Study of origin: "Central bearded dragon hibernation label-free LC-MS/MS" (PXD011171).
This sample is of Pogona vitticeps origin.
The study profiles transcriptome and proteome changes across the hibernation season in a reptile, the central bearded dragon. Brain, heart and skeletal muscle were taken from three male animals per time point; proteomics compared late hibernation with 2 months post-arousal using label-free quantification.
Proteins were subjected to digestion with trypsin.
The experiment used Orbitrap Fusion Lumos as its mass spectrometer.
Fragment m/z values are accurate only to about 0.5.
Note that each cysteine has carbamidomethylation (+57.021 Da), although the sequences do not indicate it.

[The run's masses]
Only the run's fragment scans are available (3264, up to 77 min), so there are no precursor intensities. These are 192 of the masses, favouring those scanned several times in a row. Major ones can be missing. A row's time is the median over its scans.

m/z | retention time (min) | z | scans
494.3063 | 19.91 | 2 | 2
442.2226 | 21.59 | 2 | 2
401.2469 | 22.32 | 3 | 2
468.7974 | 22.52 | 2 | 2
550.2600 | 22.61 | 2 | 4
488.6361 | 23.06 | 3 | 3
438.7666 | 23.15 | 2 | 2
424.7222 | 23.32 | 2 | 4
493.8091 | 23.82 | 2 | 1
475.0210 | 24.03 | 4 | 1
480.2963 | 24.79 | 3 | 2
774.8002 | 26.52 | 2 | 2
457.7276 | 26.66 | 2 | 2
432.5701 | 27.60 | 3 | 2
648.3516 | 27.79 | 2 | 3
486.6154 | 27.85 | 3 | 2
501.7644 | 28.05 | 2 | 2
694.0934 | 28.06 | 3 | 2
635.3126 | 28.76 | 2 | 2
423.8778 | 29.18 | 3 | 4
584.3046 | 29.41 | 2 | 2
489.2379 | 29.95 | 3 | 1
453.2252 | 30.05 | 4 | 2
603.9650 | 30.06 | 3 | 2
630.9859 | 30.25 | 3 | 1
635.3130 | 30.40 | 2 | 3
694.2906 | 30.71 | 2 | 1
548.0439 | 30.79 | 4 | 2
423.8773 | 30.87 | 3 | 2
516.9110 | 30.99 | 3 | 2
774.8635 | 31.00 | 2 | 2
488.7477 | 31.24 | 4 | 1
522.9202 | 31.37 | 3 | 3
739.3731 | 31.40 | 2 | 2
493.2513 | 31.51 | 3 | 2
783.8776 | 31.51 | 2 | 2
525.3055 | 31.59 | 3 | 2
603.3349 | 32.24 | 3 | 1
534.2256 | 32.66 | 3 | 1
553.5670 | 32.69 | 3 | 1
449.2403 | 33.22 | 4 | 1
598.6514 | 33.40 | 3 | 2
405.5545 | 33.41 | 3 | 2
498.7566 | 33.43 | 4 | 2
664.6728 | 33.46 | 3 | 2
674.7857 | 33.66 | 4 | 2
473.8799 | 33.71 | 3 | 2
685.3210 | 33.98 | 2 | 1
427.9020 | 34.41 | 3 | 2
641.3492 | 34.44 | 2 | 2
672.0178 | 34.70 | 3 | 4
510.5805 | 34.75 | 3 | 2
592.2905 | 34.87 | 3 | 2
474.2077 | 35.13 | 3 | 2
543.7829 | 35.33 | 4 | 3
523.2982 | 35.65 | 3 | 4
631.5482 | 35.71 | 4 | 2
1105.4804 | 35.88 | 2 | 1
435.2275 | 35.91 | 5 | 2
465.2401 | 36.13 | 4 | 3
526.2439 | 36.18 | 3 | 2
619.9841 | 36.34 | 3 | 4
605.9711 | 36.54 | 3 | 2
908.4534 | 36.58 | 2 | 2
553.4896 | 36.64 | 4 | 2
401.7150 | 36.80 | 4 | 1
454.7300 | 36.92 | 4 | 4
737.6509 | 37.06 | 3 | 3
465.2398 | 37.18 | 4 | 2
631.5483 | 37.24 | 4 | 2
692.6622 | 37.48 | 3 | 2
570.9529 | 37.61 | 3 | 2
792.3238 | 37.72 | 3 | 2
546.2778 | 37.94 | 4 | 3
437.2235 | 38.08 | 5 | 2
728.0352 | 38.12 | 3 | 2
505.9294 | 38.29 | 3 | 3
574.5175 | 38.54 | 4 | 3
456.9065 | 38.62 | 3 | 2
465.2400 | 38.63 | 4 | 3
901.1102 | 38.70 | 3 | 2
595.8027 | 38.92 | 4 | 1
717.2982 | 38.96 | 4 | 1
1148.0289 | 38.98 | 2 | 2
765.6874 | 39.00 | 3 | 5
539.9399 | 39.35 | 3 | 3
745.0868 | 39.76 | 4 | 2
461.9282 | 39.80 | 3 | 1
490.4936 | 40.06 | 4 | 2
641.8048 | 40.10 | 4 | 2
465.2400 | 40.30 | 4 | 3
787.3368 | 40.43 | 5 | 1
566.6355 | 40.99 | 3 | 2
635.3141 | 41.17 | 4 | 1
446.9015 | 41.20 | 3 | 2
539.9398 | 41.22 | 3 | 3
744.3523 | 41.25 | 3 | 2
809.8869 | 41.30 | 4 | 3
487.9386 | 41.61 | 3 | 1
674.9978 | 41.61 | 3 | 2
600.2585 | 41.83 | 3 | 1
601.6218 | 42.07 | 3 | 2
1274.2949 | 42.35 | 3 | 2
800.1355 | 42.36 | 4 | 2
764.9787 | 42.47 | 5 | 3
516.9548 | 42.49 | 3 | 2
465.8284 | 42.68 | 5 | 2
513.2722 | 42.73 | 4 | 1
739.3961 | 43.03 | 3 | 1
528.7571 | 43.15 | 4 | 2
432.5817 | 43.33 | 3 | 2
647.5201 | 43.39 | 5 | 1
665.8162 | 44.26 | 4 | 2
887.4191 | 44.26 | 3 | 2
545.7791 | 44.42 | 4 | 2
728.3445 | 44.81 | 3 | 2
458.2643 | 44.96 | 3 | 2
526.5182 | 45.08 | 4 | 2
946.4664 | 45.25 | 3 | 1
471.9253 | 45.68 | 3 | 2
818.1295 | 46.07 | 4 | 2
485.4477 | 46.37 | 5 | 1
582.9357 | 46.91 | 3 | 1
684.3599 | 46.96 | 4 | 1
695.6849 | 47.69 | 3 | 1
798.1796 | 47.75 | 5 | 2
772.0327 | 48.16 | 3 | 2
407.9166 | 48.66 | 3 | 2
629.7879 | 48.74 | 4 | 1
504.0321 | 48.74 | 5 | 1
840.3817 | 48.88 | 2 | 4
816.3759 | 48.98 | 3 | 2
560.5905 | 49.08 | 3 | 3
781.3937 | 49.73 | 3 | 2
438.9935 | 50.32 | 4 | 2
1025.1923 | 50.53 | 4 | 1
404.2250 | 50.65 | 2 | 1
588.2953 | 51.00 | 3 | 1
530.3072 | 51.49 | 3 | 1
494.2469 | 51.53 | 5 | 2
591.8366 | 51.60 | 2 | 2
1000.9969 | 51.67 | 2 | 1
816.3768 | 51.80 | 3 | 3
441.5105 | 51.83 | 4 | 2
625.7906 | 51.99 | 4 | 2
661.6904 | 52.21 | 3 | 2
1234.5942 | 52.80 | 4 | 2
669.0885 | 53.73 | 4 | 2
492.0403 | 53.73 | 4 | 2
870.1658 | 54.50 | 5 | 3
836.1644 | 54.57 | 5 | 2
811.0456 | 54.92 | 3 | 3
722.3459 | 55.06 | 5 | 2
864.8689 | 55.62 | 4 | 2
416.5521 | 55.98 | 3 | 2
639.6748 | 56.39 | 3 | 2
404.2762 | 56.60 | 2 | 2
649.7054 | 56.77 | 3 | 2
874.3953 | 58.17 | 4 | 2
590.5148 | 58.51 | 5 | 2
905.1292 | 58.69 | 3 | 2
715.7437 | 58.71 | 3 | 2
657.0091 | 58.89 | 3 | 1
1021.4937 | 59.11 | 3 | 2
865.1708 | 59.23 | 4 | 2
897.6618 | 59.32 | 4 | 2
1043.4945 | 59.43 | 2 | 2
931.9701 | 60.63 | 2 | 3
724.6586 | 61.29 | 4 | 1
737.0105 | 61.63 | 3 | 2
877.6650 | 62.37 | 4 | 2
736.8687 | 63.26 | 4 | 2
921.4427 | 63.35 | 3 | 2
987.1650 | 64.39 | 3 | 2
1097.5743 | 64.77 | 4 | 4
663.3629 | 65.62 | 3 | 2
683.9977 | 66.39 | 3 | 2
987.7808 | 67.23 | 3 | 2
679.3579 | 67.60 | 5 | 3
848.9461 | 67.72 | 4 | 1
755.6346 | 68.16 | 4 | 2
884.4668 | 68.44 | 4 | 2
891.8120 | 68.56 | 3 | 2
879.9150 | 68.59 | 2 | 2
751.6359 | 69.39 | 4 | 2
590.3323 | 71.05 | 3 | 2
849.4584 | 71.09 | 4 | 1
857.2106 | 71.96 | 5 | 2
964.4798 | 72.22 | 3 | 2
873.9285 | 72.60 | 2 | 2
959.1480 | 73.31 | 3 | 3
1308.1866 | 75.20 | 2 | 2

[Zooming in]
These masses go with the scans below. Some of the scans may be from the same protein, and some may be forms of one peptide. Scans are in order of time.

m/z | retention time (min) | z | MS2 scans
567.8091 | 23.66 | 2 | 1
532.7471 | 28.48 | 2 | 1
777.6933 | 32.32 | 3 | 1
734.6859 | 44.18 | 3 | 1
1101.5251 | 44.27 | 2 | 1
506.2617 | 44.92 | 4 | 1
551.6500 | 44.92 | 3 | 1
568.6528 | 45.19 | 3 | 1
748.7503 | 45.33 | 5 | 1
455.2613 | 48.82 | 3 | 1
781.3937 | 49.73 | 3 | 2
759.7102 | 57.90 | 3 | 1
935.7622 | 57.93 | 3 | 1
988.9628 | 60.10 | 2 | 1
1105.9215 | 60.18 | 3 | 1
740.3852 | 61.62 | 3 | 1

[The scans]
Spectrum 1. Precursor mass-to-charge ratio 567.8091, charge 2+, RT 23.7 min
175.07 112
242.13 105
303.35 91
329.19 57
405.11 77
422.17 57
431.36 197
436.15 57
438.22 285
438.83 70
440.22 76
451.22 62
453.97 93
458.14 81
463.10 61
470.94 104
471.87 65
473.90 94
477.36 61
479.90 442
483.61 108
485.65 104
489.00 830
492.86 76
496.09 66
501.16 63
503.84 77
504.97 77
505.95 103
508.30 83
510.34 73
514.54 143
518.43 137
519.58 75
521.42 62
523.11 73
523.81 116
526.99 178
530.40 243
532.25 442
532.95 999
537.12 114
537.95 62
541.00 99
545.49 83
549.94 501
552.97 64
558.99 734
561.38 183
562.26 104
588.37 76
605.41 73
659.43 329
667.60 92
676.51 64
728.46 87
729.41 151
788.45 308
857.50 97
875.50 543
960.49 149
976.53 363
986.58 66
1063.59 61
Sequence: ASTSEEVKKR 99%
Fragment annotation: {"175.07": "y1", "242.13": "b3-H2O", "303.35": "y2", "329.19": "b4-H2O", "431.36": "y3", "438.22": "y7^2", "458.14": "b5-H2O", "479.90": "y8-H2O^2", "489.00": "y8^2", "530.40": "y4", "532.25": "y9^2", "558.99": "parent-H2O^2", "659.43": "y5", "788.45": "y6", "857.50": "y7-H2O", "875.50": "y7", "960.49": "b9", "976.53": "y8", "1063.59": "y9"}

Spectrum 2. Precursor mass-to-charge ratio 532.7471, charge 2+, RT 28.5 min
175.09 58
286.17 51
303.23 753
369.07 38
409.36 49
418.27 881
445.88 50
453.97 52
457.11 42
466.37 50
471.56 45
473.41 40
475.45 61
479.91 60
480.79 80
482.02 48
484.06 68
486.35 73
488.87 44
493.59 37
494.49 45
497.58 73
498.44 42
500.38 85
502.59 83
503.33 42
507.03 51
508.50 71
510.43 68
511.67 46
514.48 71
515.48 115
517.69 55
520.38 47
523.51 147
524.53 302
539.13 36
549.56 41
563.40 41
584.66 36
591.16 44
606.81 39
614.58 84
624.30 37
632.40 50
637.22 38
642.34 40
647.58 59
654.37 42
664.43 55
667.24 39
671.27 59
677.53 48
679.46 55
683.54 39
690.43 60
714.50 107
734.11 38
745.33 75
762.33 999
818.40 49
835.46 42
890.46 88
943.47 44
Sequence: NDFRNDQR 65% / other 35%
Fragment annotation: {"175.09": "y1", "286.17": "y2-NH3", "303.23": "y2", "418.27": "y3", "523.51": "parent-H2O^2", "745.33": "b6-NH3", "762.33": "b6", "818.40": "y6-NH3", "835.46": "y6", "890.46": "b7"}

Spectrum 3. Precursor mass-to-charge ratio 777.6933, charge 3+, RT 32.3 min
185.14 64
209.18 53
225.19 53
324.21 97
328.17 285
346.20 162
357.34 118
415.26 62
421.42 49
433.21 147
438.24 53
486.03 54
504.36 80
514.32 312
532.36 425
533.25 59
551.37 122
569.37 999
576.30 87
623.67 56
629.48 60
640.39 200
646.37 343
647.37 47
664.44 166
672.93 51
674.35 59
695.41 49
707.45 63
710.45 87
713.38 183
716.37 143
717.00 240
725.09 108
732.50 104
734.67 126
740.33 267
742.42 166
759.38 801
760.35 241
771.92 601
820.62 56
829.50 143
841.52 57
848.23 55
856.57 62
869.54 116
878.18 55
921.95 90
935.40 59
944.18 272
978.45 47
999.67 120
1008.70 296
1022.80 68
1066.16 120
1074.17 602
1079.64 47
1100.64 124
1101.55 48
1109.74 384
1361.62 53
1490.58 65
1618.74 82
Sequence: IAMENDDGRTEEEKHSSVQR 99%
Fragment annotation: {"185.14": "b2", "357.34": "y6^2", "421.42": "y7^2", "486.03": "y8^2", "576.30": "y5", "646.37": "a6", "674.35": "b6", "695.41": "y6-H2O", "713.38": "y6", "716.37": "y18^3", "740.33": "y19^3", "820.62": "y14-H2O^2", "829.50": "y14^2", "841.52": "y7", "869.54": "b15-H2O^2", "921.95": "b16^2", "944.18": "y16^2", "999.67": "y17-H2O^2", "1008.70": "y17^2", "1074.17": "y18^2", "1100.64": "y19-H2O^2", "1109.74": "y19^2", "1361.62": "b12", "1490.58": "b13", "1618.74": "b14"}

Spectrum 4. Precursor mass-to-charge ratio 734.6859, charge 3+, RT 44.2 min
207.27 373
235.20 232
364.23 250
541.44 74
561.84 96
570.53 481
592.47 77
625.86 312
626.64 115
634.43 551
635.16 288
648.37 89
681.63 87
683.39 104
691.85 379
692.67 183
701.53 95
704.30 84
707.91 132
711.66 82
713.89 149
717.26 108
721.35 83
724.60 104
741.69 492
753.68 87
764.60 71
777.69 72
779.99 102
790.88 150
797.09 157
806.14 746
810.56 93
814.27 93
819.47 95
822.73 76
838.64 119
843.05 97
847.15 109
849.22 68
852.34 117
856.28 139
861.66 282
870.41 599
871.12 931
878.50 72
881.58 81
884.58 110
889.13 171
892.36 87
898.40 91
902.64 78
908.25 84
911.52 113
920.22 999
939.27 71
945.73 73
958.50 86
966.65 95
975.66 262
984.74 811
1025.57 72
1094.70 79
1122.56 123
Sequence: SFEVEEVDQPPNSSTPQRR 99%
Fragment annotation: {"207.27": "a2", "235.20": "b2", "364.23": "b3", "570.53": "y10^2", "592.47": "b5", "634.43": "y11^2", "691.85": "y12^2", "721.35": "b6", "741.69": "y13^2", "764.60": "b14-H2O^2", "806.14": "y14^2", "870.41": "y15^2", "920.22": "y16^2", "945.73": "y8", "975.66": "y17-H2O^2", "984.74": "y17^2", "1025.57": "y9-NH3"}

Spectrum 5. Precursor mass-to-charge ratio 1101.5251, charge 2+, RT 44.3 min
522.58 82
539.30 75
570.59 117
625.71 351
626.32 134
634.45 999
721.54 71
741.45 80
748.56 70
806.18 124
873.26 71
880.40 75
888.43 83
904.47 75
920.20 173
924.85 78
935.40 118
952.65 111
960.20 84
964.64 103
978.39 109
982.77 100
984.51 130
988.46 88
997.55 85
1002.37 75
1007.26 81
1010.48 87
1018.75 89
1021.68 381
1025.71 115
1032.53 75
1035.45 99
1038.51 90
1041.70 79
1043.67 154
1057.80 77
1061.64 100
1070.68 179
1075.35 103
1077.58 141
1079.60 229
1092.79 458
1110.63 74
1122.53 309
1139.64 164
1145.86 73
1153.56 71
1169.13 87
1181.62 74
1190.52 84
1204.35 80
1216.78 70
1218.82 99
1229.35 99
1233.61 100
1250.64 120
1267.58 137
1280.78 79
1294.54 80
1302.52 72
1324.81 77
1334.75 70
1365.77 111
Same neutral mass as scan 4, at another charge and at about the same time. Shared peaks include that scan's y10^2, y11^2, y13^2, y14^2, y16^2 and y17^2.
Sequence: SFEVEEVDQPPNSSTPQRR 90%
Fragment annotation: {"539.30": "y4-NH3", "570.59": "y10^2", "634.45": "y11^2", "741.45": "y13^2", "806.18": "y14^2", "920.20": "y16^2", "935.40": "b8", "984.51": "y17^2", "1092.79": "parent-H2O^2", "1122.53": "y10-NH3", "1139.64": "y10", "1250.64": "y11-NH3", "1267.58": "y11"}

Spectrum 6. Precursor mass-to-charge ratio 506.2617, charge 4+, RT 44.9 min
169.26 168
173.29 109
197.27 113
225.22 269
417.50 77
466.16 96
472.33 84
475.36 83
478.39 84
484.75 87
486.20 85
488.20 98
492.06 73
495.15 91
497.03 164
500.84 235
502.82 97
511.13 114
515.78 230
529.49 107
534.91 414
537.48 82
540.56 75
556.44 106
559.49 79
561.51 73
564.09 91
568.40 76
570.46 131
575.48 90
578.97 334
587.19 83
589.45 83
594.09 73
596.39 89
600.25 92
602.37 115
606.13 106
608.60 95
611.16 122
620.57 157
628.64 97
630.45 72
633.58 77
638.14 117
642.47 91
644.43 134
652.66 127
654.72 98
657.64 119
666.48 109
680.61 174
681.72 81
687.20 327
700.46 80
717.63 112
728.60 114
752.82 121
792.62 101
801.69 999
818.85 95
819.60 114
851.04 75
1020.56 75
Sequence: SHPVPAEFHATLDRSMVK 99%
Fragment annotation: {"225.22": "b2", "475.36": "y8^2", "511.13": "y9^2", "534.91": "y14^3", "537.48": "b10^2", "578.97": "b11-H2O^2 or y10^2", "589.45": "b6", "600.25": "y16^3", "602.37": "y5-H2O", "717.63": "y12^2", "752.82": "y13^2", "801.69": "y14^2", "851.04": "y15^2", "1020.56": "y9"}

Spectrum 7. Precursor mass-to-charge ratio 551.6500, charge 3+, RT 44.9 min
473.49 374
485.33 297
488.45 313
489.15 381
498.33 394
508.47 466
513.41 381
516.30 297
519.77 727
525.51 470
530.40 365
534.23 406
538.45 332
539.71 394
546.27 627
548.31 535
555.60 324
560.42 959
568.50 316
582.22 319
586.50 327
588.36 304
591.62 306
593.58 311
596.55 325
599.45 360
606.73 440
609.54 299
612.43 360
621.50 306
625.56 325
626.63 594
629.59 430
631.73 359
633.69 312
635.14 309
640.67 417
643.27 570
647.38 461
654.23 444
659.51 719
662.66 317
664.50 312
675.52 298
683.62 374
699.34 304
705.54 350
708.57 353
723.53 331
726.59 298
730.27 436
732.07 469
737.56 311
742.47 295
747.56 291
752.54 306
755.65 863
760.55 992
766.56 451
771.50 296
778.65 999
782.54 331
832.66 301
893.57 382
Sequence: PPAEILSGKTVSAQVR 99%
Fragment annotation: {"473.49": "y9^2 or y4", "560.42": "y5", "621.50": "b6", "626.63": "b13^2", "659.51": "y6", "708.57": "b7", "730.27": "y14^2", "742.47": "y7-H2O", "747.56": "b8-H2O", "760.55": "y7", "778.65": "y15^2", "893.57": "b9"}

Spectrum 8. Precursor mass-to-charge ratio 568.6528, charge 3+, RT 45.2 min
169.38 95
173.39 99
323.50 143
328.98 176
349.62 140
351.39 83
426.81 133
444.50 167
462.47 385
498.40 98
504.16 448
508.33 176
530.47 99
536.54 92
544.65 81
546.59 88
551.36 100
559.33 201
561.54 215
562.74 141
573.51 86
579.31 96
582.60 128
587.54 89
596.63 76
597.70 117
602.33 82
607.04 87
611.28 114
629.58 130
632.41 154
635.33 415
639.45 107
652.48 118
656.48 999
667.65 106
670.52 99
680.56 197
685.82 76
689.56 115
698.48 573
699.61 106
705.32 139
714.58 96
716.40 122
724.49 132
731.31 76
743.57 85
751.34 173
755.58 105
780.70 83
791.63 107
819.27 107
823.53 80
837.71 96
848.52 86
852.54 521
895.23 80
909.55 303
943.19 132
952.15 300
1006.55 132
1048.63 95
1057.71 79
Sequence: SLGKGSPAPGPVPDGVIR 90%
Fragment annotation: {"328.98": "y6^2", "426.81": "b10^2 or y8^2", "444.50": "y4", "504.16": "y10^2", "530.47": "b6 or y11-H2O^2", "559.33": "y5", "573.51": "b13^2", "639.45": "y6-NH3", "656.48": "y6", "698.48": "b8", "699.61": "b8+i", "755.58": "y7", "852.54": "y8 or b10", "909.55": "y9", "1006.55": "y10", "1048.63": "b12"}

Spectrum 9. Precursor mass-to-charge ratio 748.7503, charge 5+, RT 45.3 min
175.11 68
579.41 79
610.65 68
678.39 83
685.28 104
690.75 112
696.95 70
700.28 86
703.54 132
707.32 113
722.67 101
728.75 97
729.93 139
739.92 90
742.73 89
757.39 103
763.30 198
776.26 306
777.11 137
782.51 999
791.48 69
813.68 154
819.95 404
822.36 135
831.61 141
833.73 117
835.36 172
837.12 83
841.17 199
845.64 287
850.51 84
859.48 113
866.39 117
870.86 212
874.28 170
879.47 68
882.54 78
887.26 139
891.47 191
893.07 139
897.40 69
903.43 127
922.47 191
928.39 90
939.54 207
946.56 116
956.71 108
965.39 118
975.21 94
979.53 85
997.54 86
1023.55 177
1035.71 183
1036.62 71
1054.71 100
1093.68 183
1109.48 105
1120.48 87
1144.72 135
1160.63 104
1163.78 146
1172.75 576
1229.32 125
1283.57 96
Sequence: SSSTGGEKLGESYIGTDCEDIHQKHTSGAQSGIFR 99%
Fragment annotation: {"579.41": "y5", "707.32": "y6", "763.30": "y20^3", "776.26": "y21-H2O^3", "782.51": "y21^3", "819.95": "y22^3", "835.36": "y8 or b17^2", "874.28": "y23^3", "882.54": "y16-H2O^2", "891.47": "y16^2", "903.43": "y24^3", "922.47": "y9", "965.39": "y26^3", "1023.55": "y10", "1054.71": "b30^3", "1093.68": "y19^2", "1120.48": "b12", "1160.63": "y11", "1172.75": "y21^2", "1229.32": "y22^2", "1283.57": "b13"}

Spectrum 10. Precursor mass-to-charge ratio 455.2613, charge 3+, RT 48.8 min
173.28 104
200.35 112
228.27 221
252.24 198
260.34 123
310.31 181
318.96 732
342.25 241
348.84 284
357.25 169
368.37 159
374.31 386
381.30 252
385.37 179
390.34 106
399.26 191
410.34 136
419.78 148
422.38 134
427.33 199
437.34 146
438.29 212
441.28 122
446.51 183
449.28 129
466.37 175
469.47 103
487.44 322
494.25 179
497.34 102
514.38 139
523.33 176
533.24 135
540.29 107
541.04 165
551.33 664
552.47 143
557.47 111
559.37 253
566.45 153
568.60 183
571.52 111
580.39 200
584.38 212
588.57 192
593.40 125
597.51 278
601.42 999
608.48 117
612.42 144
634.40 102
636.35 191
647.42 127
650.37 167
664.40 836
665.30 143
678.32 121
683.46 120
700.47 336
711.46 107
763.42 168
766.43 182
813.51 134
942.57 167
Sequence: GINHEIVNINLK 99%
Fragment annotation: {"260.34": "y2", "357.25": "y3-NH3", "374.31": "y3", "487.44": "y4", "523.33": "a5", "540.29": "y9^2", "551.33": "b5", "552.47": "b5+i", "584.38": "y5-NH3", "597.51": "y10^2", "601.42": "y5", "664.40": "b6", "665.30": "b6+i", "700.47": "y6", "763.42": "b7", "813.51": "y7", "942.57": "y8"}

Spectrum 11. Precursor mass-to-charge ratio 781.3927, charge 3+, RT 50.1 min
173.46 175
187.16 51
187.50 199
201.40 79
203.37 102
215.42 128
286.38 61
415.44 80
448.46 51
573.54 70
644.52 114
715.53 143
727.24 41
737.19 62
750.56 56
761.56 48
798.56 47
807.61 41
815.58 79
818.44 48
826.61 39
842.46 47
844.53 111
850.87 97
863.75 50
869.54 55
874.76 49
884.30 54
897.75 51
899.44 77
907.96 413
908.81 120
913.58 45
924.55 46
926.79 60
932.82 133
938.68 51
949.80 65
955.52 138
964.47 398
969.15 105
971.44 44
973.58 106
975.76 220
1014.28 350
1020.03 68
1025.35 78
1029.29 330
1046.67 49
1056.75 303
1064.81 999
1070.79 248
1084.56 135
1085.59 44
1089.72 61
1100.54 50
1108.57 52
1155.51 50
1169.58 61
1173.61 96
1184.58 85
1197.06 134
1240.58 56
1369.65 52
Sequence: TLAEINANRADAEEEAATRIPS 99%
Fragment annotation: {"187.16": "a2", "203.37": "y2", "215.42": "b2", "286.38": "b3", "415.44": "b4", "573.54": "y5", "644.52": "y6", "715.53": "y7", "815.58": "y15^2", "826.61": "y8-H2O", "844.53": "y8", "850.87": "y16^2", "907.96": "y17^2", "955.52": "y9-H2O or y18-H2O^2", "964.47": "y18^2", "973.58": "y9", "1014.28": "b19^2", "1029.29": "y19^2", "1064.81": "y20^2", "1070.79": "b20^2", "1084.56": "y10-H2O", "1169.58": "b11", "1173.61": "y11", "1369.65": "b13"}

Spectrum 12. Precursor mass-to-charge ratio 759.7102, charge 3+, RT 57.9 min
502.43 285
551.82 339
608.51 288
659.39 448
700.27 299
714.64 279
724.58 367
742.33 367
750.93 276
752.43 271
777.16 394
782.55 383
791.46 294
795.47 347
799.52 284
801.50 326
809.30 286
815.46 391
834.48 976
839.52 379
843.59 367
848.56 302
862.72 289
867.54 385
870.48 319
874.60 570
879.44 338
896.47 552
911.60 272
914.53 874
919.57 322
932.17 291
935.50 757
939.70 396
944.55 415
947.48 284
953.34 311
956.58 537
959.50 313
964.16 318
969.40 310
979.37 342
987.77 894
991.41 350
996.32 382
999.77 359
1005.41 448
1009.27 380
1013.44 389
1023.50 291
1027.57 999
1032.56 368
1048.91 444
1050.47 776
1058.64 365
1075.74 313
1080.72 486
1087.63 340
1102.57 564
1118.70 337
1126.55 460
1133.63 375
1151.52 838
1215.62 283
Sequence: SAQFEHTLLVTDTGCDILTR 99%
Fragment annotation: {"502.43": "y4", "700.27": "b6", "750.93": "b14^2", "834.48": "y7", "914.53": "b8", "935.50": "y8", "996.32": "y17^2", "1027.57": "b9", "1050.47": "y9", "1126.55": "b10", "1151.52": "y10"}

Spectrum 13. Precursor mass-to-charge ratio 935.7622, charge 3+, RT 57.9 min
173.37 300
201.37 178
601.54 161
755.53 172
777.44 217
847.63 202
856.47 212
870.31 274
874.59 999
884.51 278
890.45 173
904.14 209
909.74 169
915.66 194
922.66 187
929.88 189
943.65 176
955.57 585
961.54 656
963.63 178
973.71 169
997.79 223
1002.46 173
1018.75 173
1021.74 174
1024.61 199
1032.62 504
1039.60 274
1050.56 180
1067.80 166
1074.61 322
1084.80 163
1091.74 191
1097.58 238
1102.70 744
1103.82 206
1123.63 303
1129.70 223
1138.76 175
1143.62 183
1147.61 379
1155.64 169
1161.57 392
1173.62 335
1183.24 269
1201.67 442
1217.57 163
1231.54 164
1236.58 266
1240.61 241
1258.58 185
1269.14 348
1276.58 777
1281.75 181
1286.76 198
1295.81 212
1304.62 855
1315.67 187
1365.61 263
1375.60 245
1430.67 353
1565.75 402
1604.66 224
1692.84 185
Sequence: VNNRAAEEAFVNDVDEASPGTEWER 99%
Fragment annotation: {"601.54": "b11^2", "755.53": "b7", "777.44": "y6", "856.47": "y7-H2O or a8", "874.59": "y7", "884.51": "b8", "929.88": "parent-H2O^3", "955.57": "b9", "961.54": "y8", "1032.62": "y9", "1074.61": "a10", "1102.70": "b10", "1103.82": "b10+i", "1143.62": "y10-H2O", "1161.57": "y10", "1201.67": "b11", "1258.58": "y11-H2O", "1276.58": "y11", "1315.67": "b12", "1375.60": "y12", "1430.67": "b13", "1604.66": "y14"}

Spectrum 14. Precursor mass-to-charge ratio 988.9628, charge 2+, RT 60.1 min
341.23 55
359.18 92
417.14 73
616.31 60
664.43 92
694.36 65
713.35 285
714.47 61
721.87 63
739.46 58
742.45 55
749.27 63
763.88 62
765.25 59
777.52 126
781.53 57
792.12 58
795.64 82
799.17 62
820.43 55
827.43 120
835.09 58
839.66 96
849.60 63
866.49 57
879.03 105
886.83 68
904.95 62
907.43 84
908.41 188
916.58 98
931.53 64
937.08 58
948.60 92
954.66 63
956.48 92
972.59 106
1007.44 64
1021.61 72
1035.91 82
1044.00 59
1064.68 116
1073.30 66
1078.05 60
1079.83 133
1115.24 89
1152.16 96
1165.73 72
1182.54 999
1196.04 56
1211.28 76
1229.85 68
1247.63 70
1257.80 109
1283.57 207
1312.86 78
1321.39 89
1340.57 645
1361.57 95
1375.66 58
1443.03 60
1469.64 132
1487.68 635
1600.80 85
Sequence: MASSIFGTPEENPPSWAR 99%
Fragment annotation: {"359.18": "b4-H2O", "616.31": "y5", "694.36": "b7", "713.35": "y6", "714.47": "y6+i", "827.43": "y7", "879.03": "y16-H2O^2", "956.48": "y8", "1182.54": "y10", "1247.63": "b12-NH3", "1283.57": "y11", "1340.57": "y12", "1361.57": "b13", "1469.64": "y13-H2O", "1487.68": "y13", "1600.80": "y14"}

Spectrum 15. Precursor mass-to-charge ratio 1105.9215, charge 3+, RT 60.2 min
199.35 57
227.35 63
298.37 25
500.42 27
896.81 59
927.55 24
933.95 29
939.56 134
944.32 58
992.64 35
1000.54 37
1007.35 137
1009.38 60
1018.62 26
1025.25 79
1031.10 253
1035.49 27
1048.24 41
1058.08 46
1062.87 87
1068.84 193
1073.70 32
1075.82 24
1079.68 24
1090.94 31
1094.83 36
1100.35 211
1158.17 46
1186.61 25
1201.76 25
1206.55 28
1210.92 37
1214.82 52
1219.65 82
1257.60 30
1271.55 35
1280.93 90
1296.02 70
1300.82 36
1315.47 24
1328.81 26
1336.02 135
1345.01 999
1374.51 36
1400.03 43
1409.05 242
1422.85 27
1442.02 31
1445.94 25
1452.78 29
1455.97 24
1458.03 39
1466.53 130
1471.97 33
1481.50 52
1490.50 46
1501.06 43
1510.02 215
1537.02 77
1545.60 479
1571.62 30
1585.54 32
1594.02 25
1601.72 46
Sequence: ILASDKPYILADELRRELPPEQAQYCVK 99%
Fragment annotation: {"199.35": "a2", "227.35": "b2", "298.37": "b3", "500.42": "b5", "939.56": "y23^3", "944.32": "y15^2", "992.64": "b17^2", "1100.35": "parent-H2O^3", "1158.17": "y19^2", "1210.92": "b21^2", "1214.82": "y20^2", "1219.65": "y10", "1300.82": "b12", "1336.02": "y22-H2O^2", "1345.01": "y22^2", "1374.51": "b24^2", "1409.05": "y23^2", "1455.97": "b25^2", "1466.53": "y24^2", "1510.02": "y25^2", "1545.60": "y26^2", "1585.54": "b27^2"}

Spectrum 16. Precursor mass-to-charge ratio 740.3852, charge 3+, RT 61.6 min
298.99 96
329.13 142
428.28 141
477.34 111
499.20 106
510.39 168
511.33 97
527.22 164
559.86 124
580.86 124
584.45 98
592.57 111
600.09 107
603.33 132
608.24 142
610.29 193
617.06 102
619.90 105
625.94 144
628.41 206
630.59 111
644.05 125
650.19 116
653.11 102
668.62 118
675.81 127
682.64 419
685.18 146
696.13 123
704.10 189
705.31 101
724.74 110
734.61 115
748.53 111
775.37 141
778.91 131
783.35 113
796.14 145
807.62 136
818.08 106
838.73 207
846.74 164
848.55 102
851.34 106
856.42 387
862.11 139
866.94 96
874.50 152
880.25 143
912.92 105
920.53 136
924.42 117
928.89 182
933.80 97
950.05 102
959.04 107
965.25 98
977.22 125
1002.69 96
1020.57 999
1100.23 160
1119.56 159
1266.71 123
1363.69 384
Sequence: CPAVVTPMPFVPTHYYIVK 99%
Fragment annotation: {"329.13": "b3", "428.28": "b4", "477.34": "b9^2", "527.22": "b5", "610.29": "b6-H2O", "628.41": "b6", "682.64": "y11^2", "734.61": "parent-H2O^3", "856.42": "b8", "1020.57": "y8", "1119.56": "y9", "1266.71": "y10", "1363.69": "y11"}

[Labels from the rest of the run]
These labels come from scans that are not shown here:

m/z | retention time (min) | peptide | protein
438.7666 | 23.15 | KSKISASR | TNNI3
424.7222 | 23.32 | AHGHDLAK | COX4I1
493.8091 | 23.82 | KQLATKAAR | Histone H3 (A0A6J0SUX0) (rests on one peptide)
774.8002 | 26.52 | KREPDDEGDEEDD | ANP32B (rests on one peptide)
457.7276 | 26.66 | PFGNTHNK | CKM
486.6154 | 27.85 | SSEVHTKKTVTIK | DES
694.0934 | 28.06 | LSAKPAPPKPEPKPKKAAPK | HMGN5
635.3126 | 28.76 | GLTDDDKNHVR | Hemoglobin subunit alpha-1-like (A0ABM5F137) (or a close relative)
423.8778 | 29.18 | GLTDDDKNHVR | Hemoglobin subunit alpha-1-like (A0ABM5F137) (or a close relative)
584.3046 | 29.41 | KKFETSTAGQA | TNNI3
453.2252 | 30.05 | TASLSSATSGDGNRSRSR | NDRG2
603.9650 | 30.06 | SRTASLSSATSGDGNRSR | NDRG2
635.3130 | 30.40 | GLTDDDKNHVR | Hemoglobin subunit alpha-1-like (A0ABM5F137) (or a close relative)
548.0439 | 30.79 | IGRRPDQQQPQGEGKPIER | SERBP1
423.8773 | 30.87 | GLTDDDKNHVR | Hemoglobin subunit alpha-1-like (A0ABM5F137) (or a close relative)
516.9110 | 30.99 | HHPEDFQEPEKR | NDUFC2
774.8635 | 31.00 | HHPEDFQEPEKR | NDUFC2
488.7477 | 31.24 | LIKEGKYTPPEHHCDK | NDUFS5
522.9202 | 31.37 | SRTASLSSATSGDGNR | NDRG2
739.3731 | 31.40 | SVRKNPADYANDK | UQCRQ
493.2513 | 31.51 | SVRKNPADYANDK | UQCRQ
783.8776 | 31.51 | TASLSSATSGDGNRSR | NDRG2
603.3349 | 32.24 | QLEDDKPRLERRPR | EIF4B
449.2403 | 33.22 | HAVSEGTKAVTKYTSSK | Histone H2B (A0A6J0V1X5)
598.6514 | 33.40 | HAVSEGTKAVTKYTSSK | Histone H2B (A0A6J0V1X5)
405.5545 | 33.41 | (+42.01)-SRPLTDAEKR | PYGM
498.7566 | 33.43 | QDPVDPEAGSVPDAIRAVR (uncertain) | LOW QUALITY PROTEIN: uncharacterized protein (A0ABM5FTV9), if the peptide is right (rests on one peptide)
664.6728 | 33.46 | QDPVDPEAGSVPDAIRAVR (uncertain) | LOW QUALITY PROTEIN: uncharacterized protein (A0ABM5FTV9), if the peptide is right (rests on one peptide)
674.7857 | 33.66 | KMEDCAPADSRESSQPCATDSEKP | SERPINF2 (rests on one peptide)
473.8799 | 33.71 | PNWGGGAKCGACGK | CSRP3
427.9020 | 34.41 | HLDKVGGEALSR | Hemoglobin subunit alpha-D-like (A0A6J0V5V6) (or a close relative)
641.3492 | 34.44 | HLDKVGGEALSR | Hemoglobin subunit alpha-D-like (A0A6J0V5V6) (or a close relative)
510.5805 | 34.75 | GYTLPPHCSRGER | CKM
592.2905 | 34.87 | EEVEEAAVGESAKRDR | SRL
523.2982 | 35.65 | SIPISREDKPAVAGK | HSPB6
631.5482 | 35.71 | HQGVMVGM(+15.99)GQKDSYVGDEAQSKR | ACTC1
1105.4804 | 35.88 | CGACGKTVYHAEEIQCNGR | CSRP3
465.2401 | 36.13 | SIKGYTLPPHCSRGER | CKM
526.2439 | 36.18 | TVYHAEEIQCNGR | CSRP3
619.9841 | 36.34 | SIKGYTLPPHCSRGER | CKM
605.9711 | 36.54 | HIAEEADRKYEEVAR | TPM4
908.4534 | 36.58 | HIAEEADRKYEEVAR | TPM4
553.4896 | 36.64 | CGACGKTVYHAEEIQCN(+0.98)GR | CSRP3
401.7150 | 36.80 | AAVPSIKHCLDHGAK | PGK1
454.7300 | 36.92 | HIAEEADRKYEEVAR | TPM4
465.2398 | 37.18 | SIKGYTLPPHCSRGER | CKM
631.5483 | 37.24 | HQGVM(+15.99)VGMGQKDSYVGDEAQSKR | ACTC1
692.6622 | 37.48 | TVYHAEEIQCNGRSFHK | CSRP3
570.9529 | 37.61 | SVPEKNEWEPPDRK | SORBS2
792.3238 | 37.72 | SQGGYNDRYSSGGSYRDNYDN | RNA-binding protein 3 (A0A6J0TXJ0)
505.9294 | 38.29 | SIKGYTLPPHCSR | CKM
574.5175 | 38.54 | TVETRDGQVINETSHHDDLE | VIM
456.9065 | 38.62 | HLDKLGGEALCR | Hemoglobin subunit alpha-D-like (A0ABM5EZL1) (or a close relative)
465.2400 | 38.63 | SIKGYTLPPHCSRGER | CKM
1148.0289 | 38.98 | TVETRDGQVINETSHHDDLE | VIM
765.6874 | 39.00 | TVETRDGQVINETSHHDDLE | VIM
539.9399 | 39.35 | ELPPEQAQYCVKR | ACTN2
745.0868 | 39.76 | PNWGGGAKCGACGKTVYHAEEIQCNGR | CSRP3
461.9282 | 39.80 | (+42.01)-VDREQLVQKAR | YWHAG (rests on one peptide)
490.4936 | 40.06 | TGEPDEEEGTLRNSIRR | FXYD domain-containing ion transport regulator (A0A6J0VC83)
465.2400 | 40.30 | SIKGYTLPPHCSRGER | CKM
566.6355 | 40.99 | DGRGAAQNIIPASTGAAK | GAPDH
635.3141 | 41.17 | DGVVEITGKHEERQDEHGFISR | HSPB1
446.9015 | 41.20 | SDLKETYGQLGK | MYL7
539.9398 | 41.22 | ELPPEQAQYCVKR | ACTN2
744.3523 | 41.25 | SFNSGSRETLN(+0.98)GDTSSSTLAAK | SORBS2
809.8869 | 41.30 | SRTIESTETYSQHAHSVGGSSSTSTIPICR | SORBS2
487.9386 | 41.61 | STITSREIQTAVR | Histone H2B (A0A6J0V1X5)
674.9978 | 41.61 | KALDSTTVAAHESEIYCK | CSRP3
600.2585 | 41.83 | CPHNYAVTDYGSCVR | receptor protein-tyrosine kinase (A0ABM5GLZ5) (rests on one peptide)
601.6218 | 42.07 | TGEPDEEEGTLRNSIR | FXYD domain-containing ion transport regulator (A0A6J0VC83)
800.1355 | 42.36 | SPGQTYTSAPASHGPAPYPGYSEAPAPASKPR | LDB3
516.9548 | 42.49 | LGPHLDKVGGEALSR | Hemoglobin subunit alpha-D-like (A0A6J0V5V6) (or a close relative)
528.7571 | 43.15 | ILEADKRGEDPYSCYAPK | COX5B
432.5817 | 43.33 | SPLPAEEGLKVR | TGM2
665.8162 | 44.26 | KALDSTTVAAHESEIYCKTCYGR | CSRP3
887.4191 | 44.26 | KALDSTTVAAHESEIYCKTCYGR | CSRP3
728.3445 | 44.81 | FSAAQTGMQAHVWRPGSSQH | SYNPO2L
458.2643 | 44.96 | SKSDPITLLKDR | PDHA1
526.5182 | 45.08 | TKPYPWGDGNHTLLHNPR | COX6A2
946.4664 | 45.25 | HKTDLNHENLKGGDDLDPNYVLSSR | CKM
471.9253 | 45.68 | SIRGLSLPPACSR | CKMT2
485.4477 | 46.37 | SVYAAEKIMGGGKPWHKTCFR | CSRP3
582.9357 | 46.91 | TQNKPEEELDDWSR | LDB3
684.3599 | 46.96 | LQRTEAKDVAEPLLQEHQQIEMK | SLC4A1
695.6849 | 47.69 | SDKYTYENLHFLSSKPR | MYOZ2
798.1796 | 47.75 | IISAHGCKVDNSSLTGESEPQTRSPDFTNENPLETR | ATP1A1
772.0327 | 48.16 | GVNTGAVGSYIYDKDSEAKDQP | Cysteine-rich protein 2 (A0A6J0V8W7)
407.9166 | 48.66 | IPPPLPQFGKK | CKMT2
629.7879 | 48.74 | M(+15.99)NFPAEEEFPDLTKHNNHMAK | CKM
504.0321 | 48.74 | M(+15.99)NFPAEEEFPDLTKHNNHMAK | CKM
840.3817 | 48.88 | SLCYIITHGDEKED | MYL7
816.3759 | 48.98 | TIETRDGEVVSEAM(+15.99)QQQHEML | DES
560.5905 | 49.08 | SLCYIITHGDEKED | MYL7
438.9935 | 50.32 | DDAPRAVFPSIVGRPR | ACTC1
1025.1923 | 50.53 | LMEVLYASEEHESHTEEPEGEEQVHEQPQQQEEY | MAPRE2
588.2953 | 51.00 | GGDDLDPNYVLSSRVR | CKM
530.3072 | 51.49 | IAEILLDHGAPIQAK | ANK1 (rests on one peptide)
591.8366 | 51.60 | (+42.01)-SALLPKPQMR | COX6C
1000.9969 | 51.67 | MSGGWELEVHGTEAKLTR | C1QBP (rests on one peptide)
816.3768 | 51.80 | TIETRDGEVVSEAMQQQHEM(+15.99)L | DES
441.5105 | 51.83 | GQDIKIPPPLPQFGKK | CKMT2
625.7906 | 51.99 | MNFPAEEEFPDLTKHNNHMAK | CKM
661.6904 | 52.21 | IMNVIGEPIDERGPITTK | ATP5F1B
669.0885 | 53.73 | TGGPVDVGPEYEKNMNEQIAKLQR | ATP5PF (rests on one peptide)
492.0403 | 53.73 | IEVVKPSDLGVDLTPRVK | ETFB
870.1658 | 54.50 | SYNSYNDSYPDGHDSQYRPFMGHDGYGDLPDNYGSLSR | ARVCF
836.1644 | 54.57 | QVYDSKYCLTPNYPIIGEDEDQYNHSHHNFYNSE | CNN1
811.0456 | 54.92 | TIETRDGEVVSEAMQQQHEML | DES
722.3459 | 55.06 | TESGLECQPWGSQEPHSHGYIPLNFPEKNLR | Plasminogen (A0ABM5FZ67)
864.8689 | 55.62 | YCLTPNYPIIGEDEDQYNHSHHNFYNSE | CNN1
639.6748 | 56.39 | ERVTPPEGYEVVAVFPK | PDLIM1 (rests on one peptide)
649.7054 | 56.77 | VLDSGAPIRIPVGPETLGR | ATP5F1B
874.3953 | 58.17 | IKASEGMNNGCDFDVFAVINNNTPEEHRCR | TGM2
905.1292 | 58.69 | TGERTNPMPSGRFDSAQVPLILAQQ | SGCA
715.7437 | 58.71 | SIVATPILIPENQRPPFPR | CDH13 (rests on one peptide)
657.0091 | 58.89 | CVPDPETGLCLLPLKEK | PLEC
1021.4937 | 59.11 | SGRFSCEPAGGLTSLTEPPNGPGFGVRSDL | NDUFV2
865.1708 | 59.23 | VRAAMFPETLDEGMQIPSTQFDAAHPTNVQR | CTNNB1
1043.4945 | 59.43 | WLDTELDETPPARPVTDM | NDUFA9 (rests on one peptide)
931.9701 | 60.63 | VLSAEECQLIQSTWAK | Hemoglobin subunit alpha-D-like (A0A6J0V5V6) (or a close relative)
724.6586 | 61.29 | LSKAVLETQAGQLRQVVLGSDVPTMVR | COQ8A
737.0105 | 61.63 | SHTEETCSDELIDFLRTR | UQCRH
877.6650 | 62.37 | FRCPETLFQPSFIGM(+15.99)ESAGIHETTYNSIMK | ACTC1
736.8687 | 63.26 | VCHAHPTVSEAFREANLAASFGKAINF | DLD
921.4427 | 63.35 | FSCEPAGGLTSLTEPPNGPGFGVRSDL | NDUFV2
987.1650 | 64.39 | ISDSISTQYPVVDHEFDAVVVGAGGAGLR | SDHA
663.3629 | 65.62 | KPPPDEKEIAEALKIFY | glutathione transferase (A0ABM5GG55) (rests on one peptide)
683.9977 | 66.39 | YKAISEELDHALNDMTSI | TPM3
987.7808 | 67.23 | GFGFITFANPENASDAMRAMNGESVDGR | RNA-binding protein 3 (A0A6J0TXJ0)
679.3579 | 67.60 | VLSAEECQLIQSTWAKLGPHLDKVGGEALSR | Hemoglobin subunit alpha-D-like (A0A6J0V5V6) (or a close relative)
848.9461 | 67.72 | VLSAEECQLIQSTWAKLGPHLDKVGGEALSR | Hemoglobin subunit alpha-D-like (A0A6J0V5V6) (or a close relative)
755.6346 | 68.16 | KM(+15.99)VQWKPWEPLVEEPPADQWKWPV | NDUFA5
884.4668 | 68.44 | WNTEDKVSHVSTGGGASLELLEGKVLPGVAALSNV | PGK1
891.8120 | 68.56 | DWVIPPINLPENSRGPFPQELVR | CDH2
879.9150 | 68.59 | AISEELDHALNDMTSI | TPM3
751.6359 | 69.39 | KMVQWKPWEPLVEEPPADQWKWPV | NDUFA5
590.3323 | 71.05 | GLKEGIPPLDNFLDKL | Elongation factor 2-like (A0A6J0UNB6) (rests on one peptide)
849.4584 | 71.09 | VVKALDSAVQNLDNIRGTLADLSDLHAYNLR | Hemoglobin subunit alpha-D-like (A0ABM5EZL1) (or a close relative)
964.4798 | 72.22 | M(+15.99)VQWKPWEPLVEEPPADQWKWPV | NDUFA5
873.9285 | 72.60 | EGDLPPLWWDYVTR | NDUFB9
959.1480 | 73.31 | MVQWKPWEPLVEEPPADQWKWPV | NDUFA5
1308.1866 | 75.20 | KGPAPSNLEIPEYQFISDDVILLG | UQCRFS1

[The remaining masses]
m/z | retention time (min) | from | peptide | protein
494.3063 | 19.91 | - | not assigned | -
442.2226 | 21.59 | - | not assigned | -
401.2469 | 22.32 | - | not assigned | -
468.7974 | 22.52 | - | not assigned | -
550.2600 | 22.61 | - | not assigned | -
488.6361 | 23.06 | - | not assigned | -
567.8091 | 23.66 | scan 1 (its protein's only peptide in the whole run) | ASTSEEVKKR | CFL1 (rests on one peptide)
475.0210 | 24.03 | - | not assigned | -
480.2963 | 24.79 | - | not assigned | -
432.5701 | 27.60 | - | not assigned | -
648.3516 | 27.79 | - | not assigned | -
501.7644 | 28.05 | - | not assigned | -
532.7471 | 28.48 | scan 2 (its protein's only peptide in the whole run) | NDFRNDQR (uncertain) | TATA-binding protein-associated factor 2N (A0ABM5EMH5), if the peptide is right (rests on one peptide)
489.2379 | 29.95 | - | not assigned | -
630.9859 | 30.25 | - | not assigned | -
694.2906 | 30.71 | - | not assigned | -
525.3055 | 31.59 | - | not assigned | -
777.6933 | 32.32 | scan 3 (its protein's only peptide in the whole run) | IAMENDDGRTEEEKHSSVQR | ATXN2L (rests on one peptide)
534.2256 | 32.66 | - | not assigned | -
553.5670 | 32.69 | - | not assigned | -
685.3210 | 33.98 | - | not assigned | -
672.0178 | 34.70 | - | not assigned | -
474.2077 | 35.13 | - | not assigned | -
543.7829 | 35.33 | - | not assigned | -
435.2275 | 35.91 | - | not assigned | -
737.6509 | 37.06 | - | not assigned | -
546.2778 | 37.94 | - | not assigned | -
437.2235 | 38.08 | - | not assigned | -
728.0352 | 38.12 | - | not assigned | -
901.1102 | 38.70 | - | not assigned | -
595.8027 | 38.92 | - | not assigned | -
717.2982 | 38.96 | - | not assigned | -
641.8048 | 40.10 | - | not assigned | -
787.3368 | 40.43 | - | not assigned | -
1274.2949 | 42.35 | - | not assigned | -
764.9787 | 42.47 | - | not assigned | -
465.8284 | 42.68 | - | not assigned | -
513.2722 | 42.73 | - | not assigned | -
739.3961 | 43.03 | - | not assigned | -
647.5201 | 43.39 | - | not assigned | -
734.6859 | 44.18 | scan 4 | SFEVEEVDQPPNSSTPQRR | SEPTIN9
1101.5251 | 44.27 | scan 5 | SFEVEEVDQPPNSSTPQRR | SEPTIN9
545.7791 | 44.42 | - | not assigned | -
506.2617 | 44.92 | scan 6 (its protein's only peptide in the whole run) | SHPVPAEFHATLDRSMVK | MPST (rests on one peptide)
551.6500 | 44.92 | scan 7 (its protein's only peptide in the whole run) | PPAEILSGKTVSAQVR | MTHFD1 (rests on one peptide)
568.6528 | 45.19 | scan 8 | SLGKGSPAPGPVPDGVIR | GSTO1
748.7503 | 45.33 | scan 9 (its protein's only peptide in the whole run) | SSSTGGEKLGESYIGTDCEDIHQKHTSGAQSGIFR | FGA (rests on one peptide)
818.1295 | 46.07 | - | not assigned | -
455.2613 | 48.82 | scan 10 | GINHEIVNINLK | GSTO1
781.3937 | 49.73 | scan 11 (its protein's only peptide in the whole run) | TLAEINANRADAEEEAATRIPS | DYNC1I2 (rests on one peptide)
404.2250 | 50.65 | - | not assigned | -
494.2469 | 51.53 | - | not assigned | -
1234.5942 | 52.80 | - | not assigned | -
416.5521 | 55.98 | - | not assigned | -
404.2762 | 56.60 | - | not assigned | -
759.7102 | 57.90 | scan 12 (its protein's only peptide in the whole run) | SAQFEHTLLVTDTGCDILTR | METAP1 (rests on one peptide)
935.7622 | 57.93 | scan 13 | VNNRAAEEAFVNDVDEASPGTEWER | CLTA
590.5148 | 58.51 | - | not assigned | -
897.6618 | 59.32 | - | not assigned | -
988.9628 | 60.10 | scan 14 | MASSIFGTPEENPPSWAR | JPT1
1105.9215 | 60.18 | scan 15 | ILASDKPYILADELRRELPPEQAQYCVK | ACTN2
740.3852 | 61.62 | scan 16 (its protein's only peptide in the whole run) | CPAVVTPMPFVPTHYYIVK | AMT (rests on one peptide)
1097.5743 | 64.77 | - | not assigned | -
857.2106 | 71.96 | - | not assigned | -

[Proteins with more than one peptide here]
- Scans 8 and 10: 2 peptides of Glutathione S-transferase omega (GSTO1, A0A6J0T7Z8). These scans cover residues 8-25 and 46-57 of its 242 residues.